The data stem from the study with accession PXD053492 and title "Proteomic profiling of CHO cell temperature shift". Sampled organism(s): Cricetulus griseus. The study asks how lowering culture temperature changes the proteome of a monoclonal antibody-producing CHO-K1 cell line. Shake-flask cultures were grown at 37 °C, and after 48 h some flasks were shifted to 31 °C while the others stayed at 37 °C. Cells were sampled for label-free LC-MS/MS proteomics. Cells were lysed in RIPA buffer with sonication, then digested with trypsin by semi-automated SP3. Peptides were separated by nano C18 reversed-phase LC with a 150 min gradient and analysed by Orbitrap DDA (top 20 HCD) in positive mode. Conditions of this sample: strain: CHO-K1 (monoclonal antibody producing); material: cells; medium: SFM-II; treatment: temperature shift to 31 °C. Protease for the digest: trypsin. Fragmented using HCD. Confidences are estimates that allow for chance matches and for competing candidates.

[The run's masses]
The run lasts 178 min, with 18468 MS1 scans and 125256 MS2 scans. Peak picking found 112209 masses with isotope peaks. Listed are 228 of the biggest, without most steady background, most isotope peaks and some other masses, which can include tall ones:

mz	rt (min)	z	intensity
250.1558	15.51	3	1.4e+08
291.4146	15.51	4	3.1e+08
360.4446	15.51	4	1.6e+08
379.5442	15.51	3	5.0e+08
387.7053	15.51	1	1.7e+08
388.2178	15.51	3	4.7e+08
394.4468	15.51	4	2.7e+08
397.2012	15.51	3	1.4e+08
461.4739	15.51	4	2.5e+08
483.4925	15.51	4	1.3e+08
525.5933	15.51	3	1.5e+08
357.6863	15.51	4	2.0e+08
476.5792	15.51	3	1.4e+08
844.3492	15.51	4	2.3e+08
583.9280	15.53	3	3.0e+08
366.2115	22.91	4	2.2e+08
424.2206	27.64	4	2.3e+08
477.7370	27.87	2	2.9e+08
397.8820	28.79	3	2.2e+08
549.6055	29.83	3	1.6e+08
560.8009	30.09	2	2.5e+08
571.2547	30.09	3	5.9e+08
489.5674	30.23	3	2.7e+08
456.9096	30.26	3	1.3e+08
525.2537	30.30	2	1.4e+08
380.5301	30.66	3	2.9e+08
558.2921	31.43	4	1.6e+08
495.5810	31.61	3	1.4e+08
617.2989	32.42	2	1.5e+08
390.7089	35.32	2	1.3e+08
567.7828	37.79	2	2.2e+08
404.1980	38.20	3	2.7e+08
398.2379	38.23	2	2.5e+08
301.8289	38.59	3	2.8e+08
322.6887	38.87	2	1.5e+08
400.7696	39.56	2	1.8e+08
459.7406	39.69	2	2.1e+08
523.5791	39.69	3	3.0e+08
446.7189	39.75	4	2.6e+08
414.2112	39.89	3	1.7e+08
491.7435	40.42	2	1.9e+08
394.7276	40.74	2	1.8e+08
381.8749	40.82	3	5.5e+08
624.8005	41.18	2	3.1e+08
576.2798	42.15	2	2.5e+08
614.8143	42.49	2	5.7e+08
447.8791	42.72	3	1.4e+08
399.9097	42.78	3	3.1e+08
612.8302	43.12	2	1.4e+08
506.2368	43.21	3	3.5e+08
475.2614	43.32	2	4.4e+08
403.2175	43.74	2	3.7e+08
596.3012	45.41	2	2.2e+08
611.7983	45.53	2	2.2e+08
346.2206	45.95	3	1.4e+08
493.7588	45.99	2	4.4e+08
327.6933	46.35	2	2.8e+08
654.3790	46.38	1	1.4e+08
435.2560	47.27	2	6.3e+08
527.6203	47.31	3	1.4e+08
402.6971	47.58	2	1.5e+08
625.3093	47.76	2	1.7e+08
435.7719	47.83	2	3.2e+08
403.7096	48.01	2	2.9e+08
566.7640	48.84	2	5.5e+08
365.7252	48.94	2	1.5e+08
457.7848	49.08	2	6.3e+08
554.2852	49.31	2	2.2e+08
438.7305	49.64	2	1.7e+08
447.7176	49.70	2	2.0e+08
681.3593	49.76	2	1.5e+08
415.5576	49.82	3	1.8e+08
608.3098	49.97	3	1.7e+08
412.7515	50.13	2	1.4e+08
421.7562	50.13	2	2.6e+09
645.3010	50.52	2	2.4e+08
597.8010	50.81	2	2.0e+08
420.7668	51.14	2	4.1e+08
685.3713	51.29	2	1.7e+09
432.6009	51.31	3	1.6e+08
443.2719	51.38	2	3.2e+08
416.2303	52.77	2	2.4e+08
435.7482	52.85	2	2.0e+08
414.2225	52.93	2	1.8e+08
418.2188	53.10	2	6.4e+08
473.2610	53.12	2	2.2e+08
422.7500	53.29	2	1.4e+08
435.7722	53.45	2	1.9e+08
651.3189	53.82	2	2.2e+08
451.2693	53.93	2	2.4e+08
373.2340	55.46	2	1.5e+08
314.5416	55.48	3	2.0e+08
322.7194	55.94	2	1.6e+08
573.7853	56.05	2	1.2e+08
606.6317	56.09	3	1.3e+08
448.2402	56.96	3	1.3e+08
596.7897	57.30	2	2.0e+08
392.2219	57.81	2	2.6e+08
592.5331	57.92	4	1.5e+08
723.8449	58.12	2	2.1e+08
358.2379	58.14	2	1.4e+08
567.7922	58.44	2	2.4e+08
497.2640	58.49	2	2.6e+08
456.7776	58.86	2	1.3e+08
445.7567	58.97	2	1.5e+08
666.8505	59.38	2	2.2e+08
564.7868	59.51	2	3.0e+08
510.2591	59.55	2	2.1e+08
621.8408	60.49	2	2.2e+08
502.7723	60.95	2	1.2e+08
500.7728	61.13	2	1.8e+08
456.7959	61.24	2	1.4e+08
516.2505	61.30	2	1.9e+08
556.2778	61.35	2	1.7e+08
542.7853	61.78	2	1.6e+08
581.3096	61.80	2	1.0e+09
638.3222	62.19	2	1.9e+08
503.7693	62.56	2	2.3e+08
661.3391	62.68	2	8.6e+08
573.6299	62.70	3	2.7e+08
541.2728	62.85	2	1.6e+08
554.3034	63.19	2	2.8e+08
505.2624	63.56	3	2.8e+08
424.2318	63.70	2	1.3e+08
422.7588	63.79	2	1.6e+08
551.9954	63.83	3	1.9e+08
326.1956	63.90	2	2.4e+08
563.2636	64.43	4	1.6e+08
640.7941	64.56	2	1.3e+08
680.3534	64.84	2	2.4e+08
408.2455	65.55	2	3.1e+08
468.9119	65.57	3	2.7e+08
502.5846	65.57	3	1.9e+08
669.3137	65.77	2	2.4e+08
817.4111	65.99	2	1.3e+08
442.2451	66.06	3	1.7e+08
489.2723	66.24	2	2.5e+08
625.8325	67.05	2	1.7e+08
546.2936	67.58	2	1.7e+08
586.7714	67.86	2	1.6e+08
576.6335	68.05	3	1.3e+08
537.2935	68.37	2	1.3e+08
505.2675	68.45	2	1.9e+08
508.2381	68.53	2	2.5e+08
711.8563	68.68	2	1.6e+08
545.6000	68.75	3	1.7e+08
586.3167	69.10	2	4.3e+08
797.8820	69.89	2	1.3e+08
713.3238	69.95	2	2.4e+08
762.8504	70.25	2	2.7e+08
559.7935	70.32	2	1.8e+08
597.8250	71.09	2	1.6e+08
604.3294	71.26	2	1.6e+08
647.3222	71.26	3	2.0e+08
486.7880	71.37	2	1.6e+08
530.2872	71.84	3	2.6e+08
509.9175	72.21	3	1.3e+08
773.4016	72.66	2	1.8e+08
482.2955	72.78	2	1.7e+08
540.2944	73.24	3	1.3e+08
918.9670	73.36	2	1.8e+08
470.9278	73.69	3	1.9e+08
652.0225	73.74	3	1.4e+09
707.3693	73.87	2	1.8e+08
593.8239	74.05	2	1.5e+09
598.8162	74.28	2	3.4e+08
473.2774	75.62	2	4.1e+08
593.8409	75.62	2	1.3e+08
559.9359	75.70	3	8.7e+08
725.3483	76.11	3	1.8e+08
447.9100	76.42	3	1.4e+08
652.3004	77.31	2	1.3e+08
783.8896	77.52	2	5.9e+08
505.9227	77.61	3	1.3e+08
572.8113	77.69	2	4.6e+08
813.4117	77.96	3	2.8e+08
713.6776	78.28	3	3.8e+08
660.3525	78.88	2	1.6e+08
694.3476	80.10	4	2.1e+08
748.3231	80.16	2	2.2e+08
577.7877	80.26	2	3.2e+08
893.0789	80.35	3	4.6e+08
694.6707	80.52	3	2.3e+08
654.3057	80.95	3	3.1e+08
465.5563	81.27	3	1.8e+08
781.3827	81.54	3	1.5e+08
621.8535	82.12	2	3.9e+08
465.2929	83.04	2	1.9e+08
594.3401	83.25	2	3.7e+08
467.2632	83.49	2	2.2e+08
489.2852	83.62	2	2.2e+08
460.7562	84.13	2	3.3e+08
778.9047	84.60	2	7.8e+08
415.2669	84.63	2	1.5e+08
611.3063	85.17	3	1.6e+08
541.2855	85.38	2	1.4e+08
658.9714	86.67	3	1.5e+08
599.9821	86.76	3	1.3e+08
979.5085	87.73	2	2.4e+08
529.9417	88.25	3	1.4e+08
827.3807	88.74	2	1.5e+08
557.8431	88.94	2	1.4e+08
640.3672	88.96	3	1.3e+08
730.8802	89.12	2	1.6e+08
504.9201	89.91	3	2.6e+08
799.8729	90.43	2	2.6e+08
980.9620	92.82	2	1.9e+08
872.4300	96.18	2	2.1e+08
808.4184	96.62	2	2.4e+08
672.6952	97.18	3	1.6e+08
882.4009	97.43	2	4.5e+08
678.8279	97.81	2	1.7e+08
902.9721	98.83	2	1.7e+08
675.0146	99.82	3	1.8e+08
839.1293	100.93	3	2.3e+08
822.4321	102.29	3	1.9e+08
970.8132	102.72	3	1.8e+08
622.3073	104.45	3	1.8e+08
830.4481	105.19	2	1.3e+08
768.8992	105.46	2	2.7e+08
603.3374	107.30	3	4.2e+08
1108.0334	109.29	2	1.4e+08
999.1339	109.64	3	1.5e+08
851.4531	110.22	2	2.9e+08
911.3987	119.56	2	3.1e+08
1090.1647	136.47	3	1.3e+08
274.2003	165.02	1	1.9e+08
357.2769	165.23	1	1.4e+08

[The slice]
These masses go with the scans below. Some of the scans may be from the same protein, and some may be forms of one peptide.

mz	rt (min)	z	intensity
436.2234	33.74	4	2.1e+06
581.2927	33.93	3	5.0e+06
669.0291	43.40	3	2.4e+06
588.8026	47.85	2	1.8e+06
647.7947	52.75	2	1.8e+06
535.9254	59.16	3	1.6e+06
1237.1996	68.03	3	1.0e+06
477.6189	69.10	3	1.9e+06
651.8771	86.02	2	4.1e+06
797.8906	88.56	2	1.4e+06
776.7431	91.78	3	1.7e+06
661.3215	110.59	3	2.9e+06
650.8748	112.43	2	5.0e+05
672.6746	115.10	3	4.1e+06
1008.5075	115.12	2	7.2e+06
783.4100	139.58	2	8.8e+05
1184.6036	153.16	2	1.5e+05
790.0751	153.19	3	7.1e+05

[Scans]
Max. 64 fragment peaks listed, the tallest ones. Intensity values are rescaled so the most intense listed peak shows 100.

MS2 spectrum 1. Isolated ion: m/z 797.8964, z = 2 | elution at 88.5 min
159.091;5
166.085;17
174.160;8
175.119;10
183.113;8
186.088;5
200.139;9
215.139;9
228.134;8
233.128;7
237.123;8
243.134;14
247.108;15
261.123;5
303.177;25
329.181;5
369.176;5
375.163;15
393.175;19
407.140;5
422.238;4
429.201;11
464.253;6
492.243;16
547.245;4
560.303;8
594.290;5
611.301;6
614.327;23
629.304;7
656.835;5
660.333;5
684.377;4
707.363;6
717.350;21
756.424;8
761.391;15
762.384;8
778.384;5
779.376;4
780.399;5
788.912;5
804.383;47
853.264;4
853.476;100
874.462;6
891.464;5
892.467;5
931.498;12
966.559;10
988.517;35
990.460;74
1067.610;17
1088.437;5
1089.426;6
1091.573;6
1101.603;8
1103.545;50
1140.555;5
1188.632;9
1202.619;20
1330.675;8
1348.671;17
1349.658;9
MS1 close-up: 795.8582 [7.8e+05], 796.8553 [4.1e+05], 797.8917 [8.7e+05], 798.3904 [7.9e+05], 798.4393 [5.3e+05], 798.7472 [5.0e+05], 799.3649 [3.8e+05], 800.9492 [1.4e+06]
Plausible peptides:
1. YTQVLWSGLEDQR 99%
Protein: Integrin alpha 3 (Itga3, A0A8C2MSN1)
Peak labels: imm(W) 159.091 | y1 175.119 | int(QV-CO) 200.139 | int(LE-CO) 215.139 | int(QV) 228.134 | a2 237.123 | int(LE) 243.134 | b2-H2O 247.108 | y2 303.177 | int(TQV) 329.181 | b3-H2O 375.163 | b3 393.175 | b4 492.243 | y4 547.245 | y11-H2O 2+ 656.835 | y5 660.333 | y12-H2O 2+ 707.363 | y6 717.350 | y7 804.383 | y8 990.460 | y9 1103.545 | y10 1202.619 | y11 1330.675

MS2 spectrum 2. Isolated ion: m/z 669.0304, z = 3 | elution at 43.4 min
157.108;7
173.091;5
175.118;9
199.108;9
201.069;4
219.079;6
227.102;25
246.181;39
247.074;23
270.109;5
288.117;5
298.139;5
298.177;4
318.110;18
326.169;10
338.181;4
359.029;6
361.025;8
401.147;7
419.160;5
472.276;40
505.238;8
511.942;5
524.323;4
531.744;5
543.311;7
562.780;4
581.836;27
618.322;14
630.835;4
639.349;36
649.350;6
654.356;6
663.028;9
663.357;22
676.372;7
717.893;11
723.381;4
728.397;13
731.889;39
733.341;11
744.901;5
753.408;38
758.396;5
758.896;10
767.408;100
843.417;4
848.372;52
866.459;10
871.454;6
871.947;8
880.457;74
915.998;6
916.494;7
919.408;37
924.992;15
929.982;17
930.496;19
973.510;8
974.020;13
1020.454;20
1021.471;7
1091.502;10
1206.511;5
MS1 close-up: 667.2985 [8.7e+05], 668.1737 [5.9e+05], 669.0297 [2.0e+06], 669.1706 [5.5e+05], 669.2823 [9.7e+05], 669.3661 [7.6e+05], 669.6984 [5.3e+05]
Plausible peptides:
1. RPLRPQVVTDDGQAPEVK 90%
Protein: Adipocyte plasma membrane-associated protein (Apmap, G3H6Z8)
Peak labels: b3-H2O 2+ 175.118 | int(PE-CO) 199.108 | int(PE) 227.102 | y2 246.181 | int(APE) 298.139 | int(PEV) 326.169 | y4 472.276 | b9 2+ 524.323 | y5 543.311 | b10 2+ 581.836 | b11-NH3 2+ 630.835 | b11 2+ 639.349 | prec-H2O 3+ 663.028 | prec-NH3 3+ 663.357 | b13-NH3 2+ 723.381 | y7 728.397 | b13 2+ 731.889 | b14-H2O 2+ 758.396 | b14-NH3 2+ 758.896 | b14 2+ 767.408 | y8 843.417 | b16-H2O 2+ 871.454 | b16-NH3 2+ 871.947 | b16 2+ 880.457 | y17 2+ 924.992 | b17 2+ 929.982

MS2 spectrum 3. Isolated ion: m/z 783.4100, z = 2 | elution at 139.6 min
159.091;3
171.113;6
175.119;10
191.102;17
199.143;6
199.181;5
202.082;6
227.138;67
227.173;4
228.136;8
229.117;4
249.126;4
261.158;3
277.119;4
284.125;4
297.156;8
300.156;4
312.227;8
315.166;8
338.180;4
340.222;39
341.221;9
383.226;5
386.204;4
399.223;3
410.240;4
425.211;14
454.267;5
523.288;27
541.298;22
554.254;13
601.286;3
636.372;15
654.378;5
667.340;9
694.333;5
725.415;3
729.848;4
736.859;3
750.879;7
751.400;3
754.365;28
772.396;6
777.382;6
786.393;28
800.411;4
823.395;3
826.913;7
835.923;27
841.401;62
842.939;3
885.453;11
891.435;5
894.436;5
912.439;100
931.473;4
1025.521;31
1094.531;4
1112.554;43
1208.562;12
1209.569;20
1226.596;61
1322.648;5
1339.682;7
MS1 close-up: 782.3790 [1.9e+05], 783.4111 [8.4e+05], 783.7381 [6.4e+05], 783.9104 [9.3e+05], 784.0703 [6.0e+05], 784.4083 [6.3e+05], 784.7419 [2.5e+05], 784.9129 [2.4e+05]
Plausible peptides:
1. (+42.01)-ALLNSLASSLESYR 99%
Protein: Peroxisomal biogenesis factor 11 gamma (LOC100771214, A0A061I619)
Peak labels: y1 175.119 | a2 199.143 | int(LL-CO) 199.181 | int(NS) 202.082 | b2 227.138 | int(LL) 227.173 | int(LNS-H2O) 297.156 | a3 312.227 | int(LNS) 315.166 | y2 338.180 | b3 340.222 | int(NSLA) 386.204 | y3 425.211 | b4 454.267 | b5-H2O 523.288 | b5 541.298 | y4 554.254 | b6-H2O 636.372 | b6 654.378 | y5 667.340 | b7 725.415 | y6 754.365 | y7-H2O 823.395 | y7 841.401 | y8-H2O 894.436 | y8 912.439 | y9 1025.521 | y10-H2O 1094.531 | y10 1112.554 | y11-NH3 1209.569 | y11 1226.596 | y12-NH3 1322.648 | y12 1339.682

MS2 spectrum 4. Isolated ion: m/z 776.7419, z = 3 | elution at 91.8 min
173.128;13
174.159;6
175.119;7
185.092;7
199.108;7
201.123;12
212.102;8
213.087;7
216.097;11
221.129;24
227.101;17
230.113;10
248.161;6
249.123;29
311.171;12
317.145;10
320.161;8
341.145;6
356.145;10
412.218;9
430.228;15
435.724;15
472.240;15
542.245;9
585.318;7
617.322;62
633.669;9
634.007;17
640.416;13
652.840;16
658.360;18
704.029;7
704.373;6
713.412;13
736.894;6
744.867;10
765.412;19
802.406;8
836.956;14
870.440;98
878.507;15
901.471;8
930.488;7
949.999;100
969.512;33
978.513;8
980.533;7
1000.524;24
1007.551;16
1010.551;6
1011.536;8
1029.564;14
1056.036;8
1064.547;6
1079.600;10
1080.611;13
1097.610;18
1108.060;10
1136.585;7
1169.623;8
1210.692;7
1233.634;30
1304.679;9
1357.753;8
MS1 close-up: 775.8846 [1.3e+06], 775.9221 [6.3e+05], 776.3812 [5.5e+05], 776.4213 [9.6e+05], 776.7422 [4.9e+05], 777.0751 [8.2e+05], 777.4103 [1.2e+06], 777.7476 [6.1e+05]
Plausible peptides:
1. LSQTPESLDFLKVPDQGAAGVR 99%
Protein: Unconventional myosin-Ie isoform X2 (Myo1e, A0A9J7GXG6)
Peak labels: a2 173.128 | y1 175.119 | int(PD-CO) 185.092 | int(TP) 199.108 | b2 201.123 | int(QT-H2O) 212.102 | int(PD) 213.087 | int(SQ) 216.097 | int(PE) 227.101 | int(QT) 230.113 | b3-H2O 311.171 | int(SQT) 317.145 | int(PDQ) 341.145 | b4-H2O 412.218 | b4 430.228 | y9 2+ 435.724 | int(PESLD) 542.245 | y7 658.360 | y14 2+ 736.894 | y16 2+ 836.956 | y9 870.440 | y17 2+ 901.471 | y18 2+ 949.999 | y10 969.512 | y19 2+ 1000.524 | y20-NH3 2+ 1056.036 | y20 2+ 1064.547 | y11-H2O 1079.600 | y11 1097.610 | y21 2+ 1108.060 | y12 1210.692 | y13 1357.753
Further peaks fit a co-eluting peptide: TFAPEEISAM(+15.99)VLTK (2+), giving y2 248.161 | b2 249.123 | b3 320.161 | y7 765.412 | y10 1136.585 | y11 1233.634 | y12 1304.679

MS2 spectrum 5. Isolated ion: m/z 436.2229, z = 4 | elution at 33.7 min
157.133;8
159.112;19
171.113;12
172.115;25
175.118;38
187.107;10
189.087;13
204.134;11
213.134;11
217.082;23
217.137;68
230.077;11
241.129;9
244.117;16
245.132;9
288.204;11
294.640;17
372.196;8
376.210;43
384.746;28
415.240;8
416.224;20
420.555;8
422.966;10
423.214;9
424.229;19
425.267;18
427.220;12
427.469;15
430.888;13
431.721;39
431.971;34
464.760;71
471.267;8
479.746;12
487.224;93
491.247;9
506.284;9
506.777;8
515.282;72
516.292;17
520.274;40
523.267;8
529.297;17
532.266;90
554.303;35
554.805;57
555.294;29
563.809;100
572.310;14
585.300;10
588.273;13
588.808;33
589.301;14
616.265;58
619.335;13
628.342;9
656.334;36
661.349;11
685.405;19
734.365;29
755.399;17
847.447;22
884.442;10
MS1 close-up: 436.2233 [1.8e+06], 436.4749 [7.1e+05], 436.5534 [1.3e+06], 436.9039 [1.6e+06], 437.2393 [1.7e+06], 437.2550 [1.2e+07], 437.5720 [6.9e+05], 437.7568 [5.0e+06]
Plausible peptides:
1. TRNDEPTC(+57.02)GRPLGIR 99%
Protein: Adipocyte plasma membrane-associated protein (Apmap, G3H6Z8)
Peak labels: int(LG) 171.113 | y1 175.118 | int(ND) 230.077 | b2-NH3 241.129 | b4 2+ 244.117 | y2 288.204 | b3 372.196 | y10 3+ 376.210 | y7 2+ 384.746 | prec-H2O 4+ 431.721 | prec-NH3 4+ 431.971 | y8 2+ 464.760 | b4 487.224 | y9-H2O 2+ 506.284 | y9-NH3 2+ 506.777 | y9 2+ 515.282 | b14 3+ 523.267 | y10-H2O 2+ 554.805 | y10-NH3 2+ 555.294 | y10 2+ 563.809 | a5 588.273 | b5 616.265 | y11-H2O 2+ 619.335 | y11 2+ 628.342 | y13-NH3 2+ 734.365
Further peaks fit a co-eluting peptide: AIRDEAVEHIR (3+), giving y4 554.303 | b5 585.300 | b6 656.334 | b7 755.399 | b8 884.442

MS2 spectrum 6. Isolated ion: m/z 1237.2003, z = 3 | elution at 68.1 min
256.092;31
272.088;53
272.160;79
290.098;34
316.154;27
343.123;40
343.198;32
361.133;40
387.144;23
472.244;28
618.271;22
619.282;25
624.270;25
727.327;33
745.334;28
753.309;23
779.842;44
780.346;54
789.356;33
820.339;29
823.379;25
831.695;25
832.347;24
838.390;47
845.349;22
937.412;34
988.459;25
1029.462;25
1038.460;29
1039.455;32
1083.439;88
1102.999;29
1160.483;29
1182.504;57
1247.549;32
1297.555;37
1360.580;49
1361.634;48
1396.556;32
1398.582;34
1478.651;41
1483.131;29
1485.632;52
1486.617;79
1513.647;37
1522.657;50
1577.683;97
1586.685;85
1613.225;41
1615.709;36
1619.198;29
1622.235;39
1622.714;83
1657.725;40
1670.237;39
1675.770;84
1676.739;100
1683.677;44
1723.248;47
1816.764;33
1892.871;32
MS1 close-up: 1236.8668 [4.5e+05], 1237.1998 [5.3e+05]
Plausible peptides:
1. SLAAEDSAGDSKDLSEVSETTESTDVKDSSEASDSAS isolated at M+2 90%
Protein: N-terminal amino-acid N(alpha)-acetyltransferase NatA (Naa10, A0A8C2LZU7)
Peak labels: int(DSS-H2O) 272.088 | b3 272.160 | int(DSS) 290.098 | int(DLS) 316.154 | b4 343.198 | y4-H2O 361.133 | b5 472.244 | b13 2+ 624.270 | b8-H2O 727.327 | b8 745.334 | b16-H2O 2+ 779.842 | b16-NH3 2+ 780.346 | b17 2+ 838.390 | b19-H2O 2+ 937.412 | b21-H2O 2+ 1038.460 | y11 1083.439 | b22-H2O 2+ 1102.999 | y12 1182.504 | b13 1247.549 | y13 1297.555 | y14 1398.582 | y15 1485.632 | b31-NH3 2+ 1577.683 | b32-NH3 2+ 1613.225 | b17-H2O 1657.725 | b17 1675.770 | y18 1816.764

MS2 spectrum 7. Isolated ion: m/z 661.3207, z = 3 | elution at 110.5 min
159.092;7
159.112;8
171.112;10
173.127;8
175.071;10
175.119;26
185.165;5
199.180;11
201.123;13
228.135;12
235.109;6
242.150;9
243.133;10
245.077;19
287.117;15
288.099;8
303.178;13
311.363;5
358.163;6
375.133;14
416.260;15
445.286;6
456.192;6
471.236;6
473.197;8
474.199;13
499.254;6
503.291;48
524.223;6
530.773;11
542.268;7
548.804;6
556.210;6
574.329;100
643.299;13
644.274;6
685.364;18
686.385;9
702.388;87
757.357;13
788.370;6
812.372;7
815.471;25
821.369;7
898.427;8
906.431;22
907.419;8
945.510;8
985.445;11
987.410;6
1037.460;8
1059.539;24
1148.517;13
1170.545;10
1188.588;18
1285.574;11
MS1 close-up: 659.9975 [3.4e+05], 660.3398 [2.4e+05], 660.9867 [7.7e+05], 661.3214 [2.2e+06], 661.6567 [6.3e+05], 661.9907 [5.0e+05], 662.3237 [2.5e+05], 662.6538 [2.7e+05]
Plausible peptides:
1. GIGIENIHYLNDGLWHM 99%
Protein: Malignant T-cell-amplified sequence (Mcts1, A0A3L7H1Q9)
Peak labels: imm(W) 159.092 | b2 171.112 | b3 228.135 | y2 287.117 | y3 473.197 | b9 2+ 499.254 | y5 643.299 | y13-H2O 2+ 812.372 | y13 2+ 821.369 | y15 2+ 906.431 | y8 985.445 | y9 1148.517 | y10 1285.574
Further peaks fit a co-eluting peptide: SSMSVTSLEDELQASIQR (3+), giving b2 175.071 | y1 175.119 | y2 303.178 | y3 416.260 | y4 503.291 | y5 574.329 | y6 702.388 | y7 815.471 | y9 1059.539 | y10 1188.588

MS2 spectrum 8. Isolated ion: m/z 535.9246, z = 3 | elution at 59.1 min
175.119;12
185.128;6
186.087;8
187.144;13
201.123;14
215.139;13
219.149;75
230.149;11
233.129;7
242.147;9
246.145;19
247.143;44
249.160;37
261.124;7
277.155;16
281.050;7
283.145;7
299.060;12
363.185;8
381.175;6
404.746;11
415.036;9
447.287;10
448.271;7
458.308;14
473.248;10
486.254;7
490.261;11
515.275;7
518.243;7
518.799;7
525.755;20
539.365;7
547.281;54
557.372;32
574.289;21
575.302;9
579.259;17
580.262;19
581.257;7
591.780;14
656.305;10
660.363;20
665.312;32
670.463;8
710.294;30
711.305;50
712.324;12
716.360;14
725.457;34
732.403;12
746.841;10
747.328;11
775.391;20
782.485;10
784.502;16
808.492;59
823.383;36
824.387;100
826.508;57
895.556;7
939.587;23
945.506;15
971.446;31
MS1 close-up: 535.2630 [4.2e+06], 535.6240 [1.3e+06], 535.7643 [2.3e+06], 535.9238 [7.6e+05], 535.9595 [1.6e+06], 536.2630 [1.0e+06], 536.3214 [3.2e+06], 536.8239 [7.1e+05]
Plausible peptides:
1. IYFDQDLHTNSPR 90%
Protein: Phosphatidylserine decarboxylase proenzyme, mitochondrial (Pisd, P27465)
Peak labels: y1 175.119 | a2 249.160 | b2 277.155 | y4 473.248 | y9-NH3 2+ 525.755 | y5 574.289 | y10 2+ 591.780 | y11-H2O 2+ 656.305 | y11 2+ 665.312 | y12 2+ 746.841
Further peaks fit a co-eluting peptide: TKPYIQVDIGGGQTK (3+), giving b2 230.149 | y5 490.261 | y6 547.281 | y7 660.363 | y8 775.391 | b8 945.506

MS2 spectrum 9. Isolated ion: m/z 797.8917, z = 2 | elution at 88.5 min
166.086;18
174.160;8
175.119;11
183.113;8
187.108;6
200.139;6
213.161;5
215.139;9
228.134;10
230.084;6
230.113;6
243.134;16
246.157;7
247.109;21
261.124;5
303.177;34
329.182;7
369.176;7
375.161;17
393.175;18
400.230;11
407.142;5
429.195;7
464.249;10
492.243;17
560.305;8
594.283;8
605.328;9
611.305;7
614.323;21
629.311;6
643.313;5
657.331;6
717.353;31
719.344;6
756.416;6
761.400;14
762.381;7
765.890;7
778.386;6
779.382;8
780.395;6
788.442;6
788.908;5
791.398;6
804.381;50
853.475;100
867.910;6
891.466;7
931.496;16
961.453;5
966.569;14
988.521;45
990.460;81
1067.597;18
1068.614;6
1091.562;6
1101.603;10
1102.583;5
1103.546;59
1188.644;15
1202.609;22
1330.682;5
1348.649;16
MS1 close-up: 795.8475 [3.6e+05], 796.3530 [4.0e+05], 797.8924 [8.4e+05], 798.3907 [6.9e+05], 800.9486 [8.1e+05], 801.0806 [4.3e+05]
Same precursor as scan 1 and at about the same time. Shared peaks include that scan's y1, y2, y6, y7, y8, y9, y10 and y11.
Plausible peptides:
1. YTQVLWSGLEDQR 99%
Protein: Integrin alpha 3 (Itga3, A0A8C2MSN1)
Peak labels: y1 175.119 | int(QV-CO) 200.139 | int(VL) 213.161 | int(LE-CO) 215.139 | int(QV) 228.134 | int(TQ) 230.113 | int(LE) 243.134 | b2-H2O 247.109 | y2 303.177 | int(TQV) 329.182 | b3-H2O 375.161 | b3 393.175 | a4 464.249 | b4 492.243 | b5 605.328 | y11-NH3 2+ 657.331 | y6 717.353 | b6 791.398 | y7 804.381 | y8 990.460 | y9 1103.546 | y10 1202.609 | y11 1330.682

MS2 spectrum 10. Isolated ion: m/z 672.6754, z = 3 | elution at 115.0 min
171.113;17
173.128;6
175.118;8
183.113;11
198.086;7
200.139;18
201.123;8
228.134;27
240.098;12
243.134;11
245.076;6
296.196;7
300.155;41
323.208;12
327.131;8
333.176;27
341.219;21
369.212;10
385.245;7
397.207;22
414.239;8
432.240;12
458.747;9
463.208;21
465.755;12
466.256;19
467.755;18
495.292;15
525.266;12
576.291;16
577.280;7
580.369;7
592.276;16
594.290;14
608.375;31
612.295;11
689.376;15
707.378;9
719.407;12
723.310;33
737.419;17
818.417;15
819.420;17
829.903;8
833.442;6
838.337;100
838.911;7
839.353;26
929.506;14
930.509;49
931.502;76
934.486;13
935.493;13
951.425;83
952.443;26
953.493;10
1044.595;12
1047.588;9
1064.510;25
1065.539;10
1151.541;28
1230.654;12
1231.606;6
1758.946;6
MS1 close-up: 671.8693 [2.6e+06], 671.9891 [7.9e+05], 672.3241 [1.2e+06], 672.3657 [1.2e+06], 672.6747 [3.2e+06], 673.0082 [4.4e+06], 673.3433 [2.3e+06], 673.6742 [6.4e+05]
Plausible peptides:
1. QVIPGLEQSLLDMC(+57.02)VGEK 99%
Protein: peptidylprolyl isomerase (Fkbp11, A0A9J7FAH4)
Peak labels: int(GL) 171.113 | int(SL-CO) 173.128 | int(SL-H2O) 183.113 | a2 200.139 | int(SL) 201.123 | b2 228.134 | int(LE) 243.134 | int(GLE) 300.155 | b3-H2O 323.208 | y3 333.176 | b3 341.219 | int(PGLE) 397.207 | y4 432.240 | b5 495.292 | int(PGLEQ) 525.266 | y5 592.276 | b6 608.375 | int(PGLEQS) 612.295 | b7-H2O 719.407 | y6 723.310 | b7 737.419 | y7 838.337 | y8 951.425 | b10-H2O 1047.588 | y9 1064.510 | y10 1151.541
Further peaks fit a co-eluting peptide: YYGGAEVVDEIELLC(+57.02)QR (3+), giving y1 175.118 | b2 327.131 | y3 463.208 | y4 576.291 | y5 689.376 | y6 818.417 | y7 931.502

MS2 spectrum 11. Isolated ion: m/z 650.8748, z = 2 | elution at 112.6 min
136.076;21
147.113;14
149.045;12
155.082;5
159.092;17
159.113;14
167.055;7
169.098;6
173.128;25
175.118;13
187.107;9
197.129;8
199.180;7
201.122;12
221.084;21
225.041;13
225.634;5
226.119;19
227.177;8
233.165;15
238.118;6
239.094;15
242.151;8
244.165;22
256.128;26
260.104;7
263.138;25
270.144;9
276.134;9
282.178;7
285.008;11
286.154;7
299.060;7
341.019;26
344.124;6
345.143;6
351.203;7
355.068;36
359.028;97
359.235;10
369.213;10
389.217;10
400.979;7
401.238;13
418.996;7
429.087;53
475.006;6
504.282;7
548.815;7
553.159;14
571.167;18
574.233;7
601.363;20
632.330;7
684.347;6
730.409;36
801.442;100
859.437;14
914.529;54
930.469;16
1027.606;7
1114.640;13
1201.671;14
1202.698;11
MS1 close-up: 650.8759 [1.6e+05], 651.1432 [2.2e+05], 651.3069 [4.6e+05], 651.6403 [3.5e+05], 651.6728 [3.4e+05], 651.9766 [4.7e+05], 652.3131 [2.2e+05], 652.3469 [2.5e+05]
Plausible peptides:
1. VSSLLAELEAIR 99%
Protein: Transcription termination factor 2 (Ttf2, A0A8C2LKP0)
Peak labels: a2 159.113 | b2-H2O 169.098 | y1 175.118 | b2 187.107 | b3-H2O 256.128 | y3 359.235 | b4-H2O 369.213 | int(SSLL) 401.238 | y10-H2O 2+ 548.815 | y5 601.363 | y6 730.409 | y7 801.442 | y8 914.529 | y9 1027.606 | y10 1114.640 | y11 1201.671

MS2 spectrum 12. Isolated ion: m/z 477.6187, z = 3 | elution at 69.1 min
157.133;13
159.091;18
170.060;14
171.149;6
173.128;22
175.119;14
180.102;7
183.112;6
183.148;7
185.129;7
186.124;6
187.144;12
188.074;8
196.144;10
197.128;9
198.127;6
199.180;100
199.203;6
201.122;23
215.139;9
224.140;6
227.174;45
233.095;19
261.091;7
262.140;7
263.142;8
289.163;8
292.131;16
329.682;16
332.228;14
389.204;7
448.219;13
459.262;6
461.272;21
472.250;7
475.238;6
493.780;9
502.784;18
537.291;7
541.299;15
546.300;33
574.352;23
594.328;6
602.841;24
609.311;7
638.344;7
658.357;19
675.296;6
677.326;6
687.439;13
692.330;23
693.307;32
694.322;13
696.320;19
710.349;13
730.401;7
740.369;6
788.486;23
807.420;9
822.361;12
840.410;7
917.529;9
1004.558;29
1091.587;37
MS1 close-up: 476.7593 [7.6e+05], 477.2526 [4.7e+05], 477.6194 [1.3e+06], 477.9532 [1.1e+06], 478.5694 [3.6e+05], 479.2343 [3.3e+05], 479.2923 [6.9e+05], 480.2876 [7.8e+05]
Plausible peptides:
1. LLLSSETLIEGKK 99%
Protein: Adipocyte plasma membrane-associated protein (Apmap, G3H6Z8)
Peak labels: int(LS-CO) 173.128 | int(LS-H2O) 183.112 | int(GK) 186.124 | int(TL-CO) 187.144 | int(TL-H2O) 197.128 | a2 199.180 | int(LS) 201.122 | int(TL) 215.139 | b2 227.174 | y3 332.228 | y4 461.272 | y9-H2O 2+ 493.780 | y9 2+ 502.784 | y10-H2O 2+ 537.291 | y10 2+ 546.300 | y5 574.352 | y11-NH3 2+ 594.328 | y11 2+ 602.841 | y6 687.439 | y7 788.486 | y8 917.529 | y9 1004.558 | y10 1091.587

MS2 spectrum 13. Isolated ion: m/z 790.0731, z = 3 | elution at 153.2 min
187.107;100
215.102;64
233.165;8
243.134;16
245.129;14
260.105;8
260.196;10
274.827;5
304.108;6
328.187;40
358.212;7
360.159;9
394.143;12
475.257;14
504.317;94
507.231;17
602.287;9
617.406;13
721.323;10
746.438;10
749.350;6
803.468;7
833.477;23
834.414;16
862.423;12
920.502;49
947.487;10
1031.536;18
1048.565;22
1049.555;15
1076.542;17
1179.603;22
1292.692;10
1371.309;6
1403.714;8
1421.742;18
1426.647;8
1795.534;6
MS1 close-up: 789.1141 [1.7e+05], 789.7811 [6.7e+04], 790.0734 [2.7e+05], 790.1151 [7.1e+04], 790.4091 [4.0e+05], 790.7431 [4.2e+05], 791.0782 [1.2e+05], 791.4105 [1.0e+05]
Plausible peptides:
1. DVLFMDLIELMQSSELPFIK 99%
Protein: Unconventional myosin-Ie isoform X2 (Myo1e, A0A9J7GXG6)
Peak labels: a2 187.107 | b2 215.102 | int(IE) 243.134 | int(PF) 245.129 | int(MQ) 260.105 | y2 260.196 | b3 328.187 | int(LPF) 358.212 | int(MDL) 360.159 | int(FMD) 394.143 | b4 475.257 | y4 504.317 | y5 617.406 | b6 721.323 | y6 746.438 | y7 833.477 | b7 834.414 | y8 920.502 | b8 947.487 | y9-NH3 1031.536 | y9 1048.565 | b9 1076.542 | y10 1179.603 | y11 1292.692 | y12-H2O 1403.714 | y12 1421.742

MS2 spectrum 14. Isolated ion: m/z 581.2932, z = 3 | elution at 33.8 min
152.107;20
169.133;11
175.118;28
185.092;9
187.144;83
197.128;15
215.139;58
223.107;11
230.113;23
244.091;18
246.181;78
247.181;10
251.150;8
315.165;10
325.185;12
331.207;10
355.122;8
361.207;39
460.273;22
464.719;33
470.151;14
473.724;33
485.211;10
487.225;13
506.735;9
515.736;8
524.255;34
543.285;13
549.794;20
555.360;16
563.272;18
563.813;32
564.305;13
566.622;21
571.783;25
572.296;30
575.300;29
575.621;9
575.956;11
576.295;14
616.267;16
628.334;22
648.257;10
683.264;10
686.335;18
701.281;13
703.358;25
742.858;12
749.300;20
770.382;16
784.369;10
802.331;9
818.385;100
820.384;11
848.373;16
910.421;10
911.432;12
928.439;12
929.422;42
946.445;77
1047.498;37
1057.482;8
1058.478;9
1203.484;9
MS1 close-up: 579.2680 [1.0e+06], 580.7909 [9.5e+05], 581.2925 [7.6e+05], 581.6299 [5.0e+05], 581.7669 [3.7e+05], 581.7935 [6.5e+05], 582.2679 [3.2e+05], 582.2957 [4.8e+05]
Same neutral mass as scan 5, in a different charge state and at about the same time. Shared peaks include that scan's b4, b5, y1, y10 2+ and y11 2+.
Plausible peptides:
1. TRNDEPTC(+57.02)GRPLGIR 90%
Protein: Adipocyte plasma membrane-associated protein (Apmap, G3H6Z8)
Peak labels: y1 175.118 | b4 487.225 | y5 555.360 | y10 2+ 563.813 | prec-NH3 3+ 575.621 | prec-NH3 3+ 13C 575.956 | prec-NH3 3+ 13C2 576.295 | b5 616.267 | y11 2+ 628.334

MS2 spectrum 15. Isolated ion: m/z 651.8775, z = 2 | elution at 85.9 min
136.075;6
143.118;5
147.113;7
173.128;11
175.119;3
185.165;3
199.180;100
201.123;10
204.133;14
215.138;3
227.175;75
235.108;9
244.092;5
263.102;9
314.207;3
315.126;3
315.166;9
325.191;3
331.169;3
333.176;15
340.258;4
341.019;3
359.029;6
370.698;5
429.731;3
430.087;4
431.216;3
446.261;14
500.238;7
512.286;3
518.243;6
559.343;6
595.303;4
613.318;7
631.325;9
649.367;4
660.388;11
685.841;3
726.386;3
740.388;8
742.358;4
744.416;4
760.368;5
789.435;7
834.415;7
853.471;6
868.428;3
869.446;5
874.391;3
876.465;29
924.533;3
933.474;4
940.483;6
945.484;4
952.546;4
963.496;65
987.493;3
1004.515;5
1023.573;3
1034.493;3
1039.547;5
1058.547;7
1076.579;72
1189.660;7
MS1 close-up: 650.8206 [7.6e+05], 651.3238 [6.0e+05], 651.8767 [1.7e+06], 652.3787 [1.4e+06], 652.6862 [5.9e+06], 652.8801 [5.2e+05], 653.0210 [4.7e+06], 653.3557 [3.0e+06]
Relative to scan 12, this peptide measures about 128.09 Da lighter. The peaks in common include that scan's b2. Shifted by that mass: scan 12's y3 to 204.133 (y2 here), y4 to 333.176 (y3 here), y5 to 446.261 (y4 here), y6 to 559.343 (y5 here), y7 to 660.388 (y6 here).
Plausible peptides:
1. LLLSSETLIEGK 99%
Protein: Adipocyte plasma membrane-associated protein (Apmap, G3H6Z8)
Peak labels: y1 147.113 | int(LS-CO) 173.128 | a2 199.180 | int(LS) 201.123 | y2 204.133 | int(TL) 215.138 | b2 227.175 | int(LLS) 314.207 | y3-H2O 315.166 | y3 333.176 | b3 340.258 | y8-H2O 2+ 429.731 | int(SETL) 431.216 | y4 446.261 | y5 559.343 | y6 660.388 | b7 744.416 | y7 789.435 | y8 876.465 | y9-H2O 945.484 | y9 963.496 | y10 1076.579 | y11 1189.660
Further peaks fit a co-eluting peptide: VRPLNC(+57.02)IVAVSQNMGIGK (3+), giving b6 740.388 | y8 834.415 | b7 853.471 | y9 933.474 | y10 1004.515 | b9 1023.573

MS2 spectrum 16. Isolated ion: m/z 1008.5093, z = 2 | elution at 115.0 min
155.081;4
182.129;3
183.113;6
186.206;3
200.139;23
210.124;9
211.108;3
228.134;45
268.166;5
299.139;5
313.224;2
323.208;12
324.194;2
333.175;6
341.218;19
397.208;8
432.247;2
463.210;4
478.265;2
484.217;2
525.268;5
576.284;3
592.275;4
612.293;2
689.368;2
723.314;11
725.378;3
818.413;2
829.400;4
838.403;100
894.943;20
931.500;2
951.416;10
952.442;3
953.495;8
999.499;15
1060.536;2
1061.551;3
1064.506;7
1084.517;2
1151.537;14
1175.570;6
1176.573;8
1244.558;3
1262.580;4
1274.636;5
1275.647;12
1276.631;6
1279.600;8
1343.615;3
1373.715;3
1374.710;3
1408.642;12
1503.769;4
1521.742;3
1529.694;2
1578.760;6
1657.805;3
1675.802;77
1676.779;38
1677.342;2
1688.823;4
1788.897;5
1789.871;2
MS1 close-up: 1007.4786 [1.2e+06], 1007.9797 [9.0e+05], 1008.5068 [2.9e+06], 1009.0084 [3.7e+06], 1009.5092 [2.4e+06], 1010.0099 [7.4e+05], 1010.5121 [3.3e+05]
Same neutral mass as scan 10, at another charge and at about the same time. Recurring here: scan 10's b3, y3, y4, y5, y6, y8, y9 and y10.
Plausible peptides:
1. QVIPGLEQSLLDMC(+57.02)VGEK 99%
Protein: peptidylprolyl isomerase (Fkbp11, A0A9J7FAH4)
Peak labels: int(PG) 155.081 | a2 200.139 | b2-H2O 210.124 | b2-NH3 211.108 | b2 228.134 | int(IPG) 268.166 | a3 313.224 | b3-H2O 323.208 | b3-NH3 324.194 | y3 333.175 | b3 341.218 | int(PGLE) 397.208 | y4 432.247 | b5-NH3 478.265 | int(PGLEQ) 525.268 | y10 2+ 576.284 | y5 592.275 | int(PGLEQS) 612.293 | y6 723.314 | y15-H2O 2+ 829.400 | y15 2+ 838.403 | y16 2+ 894.943 | y8 951.416 | prec-H2O 2+ 999.499 | y9 1064.506 | y10 1151.537 | y11-NH3 1262.580 | y11 1279.600 | y12 1408.642 | y13 1521.742 | y14 1578.760 | y15-H2O 1657.805 | y15 1675.802 | y16 1788.897
Further peaks fit a co-eluting peptide: YYGGAEVVDEIELLC(+57.02)QR (2+), giving y3 463.210 | y6 818.413 | y7 931.500 | y8 1060.536 | y9 1175.570 | y10 1274.636 | y11 1373.715

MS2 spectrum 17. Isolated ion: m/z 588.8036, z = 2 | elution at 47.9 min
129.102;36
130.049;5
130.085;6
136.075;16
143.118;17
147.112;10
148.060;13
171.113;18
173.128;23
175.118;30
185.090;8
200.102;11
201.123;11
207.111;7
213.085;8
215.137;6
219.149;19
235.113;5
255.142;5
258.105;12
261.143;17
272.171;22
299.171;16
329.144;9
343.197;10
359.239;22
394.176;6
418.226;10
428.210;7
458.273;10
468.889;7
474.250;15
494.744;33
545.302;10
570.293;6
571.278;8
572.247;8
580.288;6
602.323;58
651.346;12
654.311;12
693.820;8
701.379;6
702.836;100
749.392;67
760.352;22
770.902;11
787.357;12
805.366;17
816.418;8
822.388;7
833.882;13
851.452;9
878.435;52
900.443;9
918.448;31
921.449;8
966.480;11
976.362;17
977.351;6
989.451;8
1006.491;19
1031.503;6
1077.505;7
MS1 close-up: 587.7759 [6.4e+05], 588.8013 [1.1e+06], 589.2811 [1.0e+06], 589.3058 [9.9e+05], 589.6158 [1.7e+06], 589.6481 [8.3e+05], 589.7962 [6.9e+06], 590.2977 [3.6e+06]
Plausible peptides:
1. VAQEFGSSVPR 99%
Protein: Transcription termination factor 2 (Ttf2, A0A8C2LKP0)
Peak labels: a2 143.118 | b2 171.113 | y1 175.118 | y2-NH3 255.142 | y2 272.171 | b3 299.171 | int(AQE) 329.144 | b4 428.210 | y4 458.273 | y9-H2O 2+ 494.744 | y5 545.302 | prec-NH3 2+ 580.288 | y6 602.323 | y7 749.392 | y8 878.435 | y9 1006.491

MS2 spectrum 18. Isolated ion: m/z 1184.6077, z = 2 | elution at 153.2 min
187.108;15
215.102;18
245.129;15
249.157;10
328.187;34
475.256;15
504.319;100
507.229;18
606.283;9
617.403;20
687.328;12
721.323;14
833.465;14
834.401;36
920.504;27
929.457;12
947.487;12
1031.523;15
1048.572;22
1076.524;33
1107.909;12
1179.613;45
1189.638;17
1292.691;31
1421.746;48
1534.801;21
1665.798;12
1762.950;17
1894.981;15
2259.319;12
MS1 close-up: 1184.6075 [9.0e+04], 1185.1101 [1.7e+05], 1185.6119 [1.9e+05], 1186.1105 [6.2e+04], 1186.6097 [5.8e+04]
The same neutral mass as scan 13, in a different charge state and at about the same time. Recurring here: scan 13's y4, y5, y7, y8, y9, y10, y11 and y12.
Plausible peptides:
1. DVLFMDLIELMQSSELPFIK 99%
Protein: Unconventional myosin-Ie isoform X2 (Myo1e, A0A9J7GXG6)
Peak labels: a2 187.108 | b2 215.102 | int(PF) 245.129 | b3 328.187 | b4 475.256 | y4 504.319 | int(LFMD) 507.229 | y5 617.403 | b6 721.323 | y7 833.465 | b7 834.401 | y8 920.504 | b8 947.487 | y9-NH3 1031.523 | y9 1048.572 | b9 1076.524 | y10 1179.613 | b10 1189.638 | y11 1292.691 | y12 1421.746 | y13 1534.801 | y15 1762.950

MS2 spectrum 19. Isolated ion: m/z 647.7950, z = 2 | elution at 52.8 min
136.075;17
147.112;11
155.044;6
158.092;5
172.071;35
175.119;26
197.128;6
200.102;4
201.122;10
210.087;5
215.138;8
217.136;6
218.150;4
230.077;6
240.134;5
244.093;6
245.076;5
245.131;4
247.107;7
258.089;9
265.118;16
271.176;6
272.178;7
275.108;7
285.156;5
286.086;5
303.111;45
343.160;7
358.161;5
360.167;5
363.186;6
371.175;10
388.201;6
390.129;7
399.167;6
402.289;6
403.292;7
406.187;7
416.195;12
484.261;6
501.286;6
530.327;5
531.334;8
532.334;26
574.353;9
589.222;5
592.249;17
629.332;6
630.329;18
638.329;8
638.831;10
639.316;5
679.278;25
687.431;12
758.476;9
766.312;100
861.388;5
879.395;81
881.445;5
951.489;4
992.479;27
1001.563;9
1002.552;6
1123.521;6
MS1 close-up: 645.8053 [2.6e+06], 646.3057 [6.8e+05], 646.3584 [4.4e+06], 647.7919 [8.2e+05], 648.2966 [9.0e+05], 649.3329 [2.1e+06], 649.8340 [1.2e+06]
Plausible peptides:
1. GNMLLSSGEAC(+57.02)R 99%
Protein: N-terminal amino-acid N(alpha)-acetyltransferase NatA (Naa10, A0A8C2LZU7)
Peak labels: b2-NH3 155.044 | y1-NH3 158.092 | b2 172.071 | y1 175.119 | int(LS) 201.122 | int(ML-CO) 217.136 | int(ML) 245.131 | b3-NH3 286.086 | b3 303.111 | a4 388.201 | b4-NH3 399.167 | y3 406.187 | b4 416.195 | y5 592.249 | y6 679.278 | y7 766.312 | y8-H2O 861.388 | y8 879.395 | y9 992.479 | y10 1123.521

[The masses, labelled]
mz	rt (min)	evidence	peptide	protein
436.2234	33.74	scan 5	TRNDEPTC(+57.02)GRPLGIR	Apmap
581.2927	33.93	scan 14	TRNDEPTC(+57.02)GRPLGIR	Apmap
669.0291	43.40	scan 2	RPLRPQVVTDDGQAPEVK	Apmap
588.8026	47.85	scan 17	VAQEFGSSVPR	Ttf2
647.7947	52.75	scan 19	GNMLLSSGEAC(+57.02)R	Naa10
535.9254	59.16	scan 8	IYFDQDLHTNSPR	Pisd
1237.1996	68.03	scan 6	SLAAEDSAGDSKDLSEVSETTESTDVKDSSEASDSAS isolated at M+2	Naa10
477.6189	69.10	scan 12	LLLSSETLIEGKK	Apmap
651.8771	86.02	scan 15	LLLSSETLIEGK	Apmap
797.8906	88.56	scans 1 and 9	YTQVLWSGLEDQR	Itga3
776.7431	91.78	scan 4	LSQTPESLDFLKVPDQGAAGVR	Myo1e
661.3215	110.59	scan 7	GIGIENIHYLNDGLWHM	Mcts1
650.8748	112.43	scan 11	VSSLLAELEAIR	Ttf2
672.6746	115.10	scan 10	QVIPGLEQSLLDMC(+57.02)VGEK	Fkbp11
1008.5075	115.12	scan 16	QVIPGLEQSLLDMC(+57.02)VGEK	Fkbp11
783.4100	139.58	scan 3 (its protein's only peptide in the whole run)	(+42.01)-ALLNSLASSLESYR	Peroxisomal biogenesis factor 11 gamma (A0A061I619) (rests on one peptide)
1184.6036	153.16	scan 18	DVLFMDLIELMQSSELPFIK	Myo1e
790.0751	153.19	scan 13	DVLFMDLIELMQSSELPFIK	Myo1e

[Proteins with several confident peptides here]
- Scans 2, 5, 12, 14 and 15: 4 peptides of Adipocyte plasma membrane-associated protein (Apmap, G3H6Z8). These scans cover residues 11-28, 141-155 and 183-195 of its 415 residues.
- Scans 4, 13 and 18: 2 peptides of Unconventional myosin-Ie isoform X2 (Myo1e, A0A9J7GXG6). These scans cover residues 532-551 and 1015-1036 of its 1115 residues.
- Scans 6 and 19: 2 peptides of N-terminal amino-acid N(alpha)-acetyltransferase NatA (Naa10, A0A8C2LZU7). These scans cover residues 184-195 and 198-234 of its 234 residues.
- Scans 11 and 17: 2 peptides of Transcription termination factor 2 (Ttf2, A0A8C2LKP0). These scans cover residues 844-854 and 946-957 of its 1115 residues.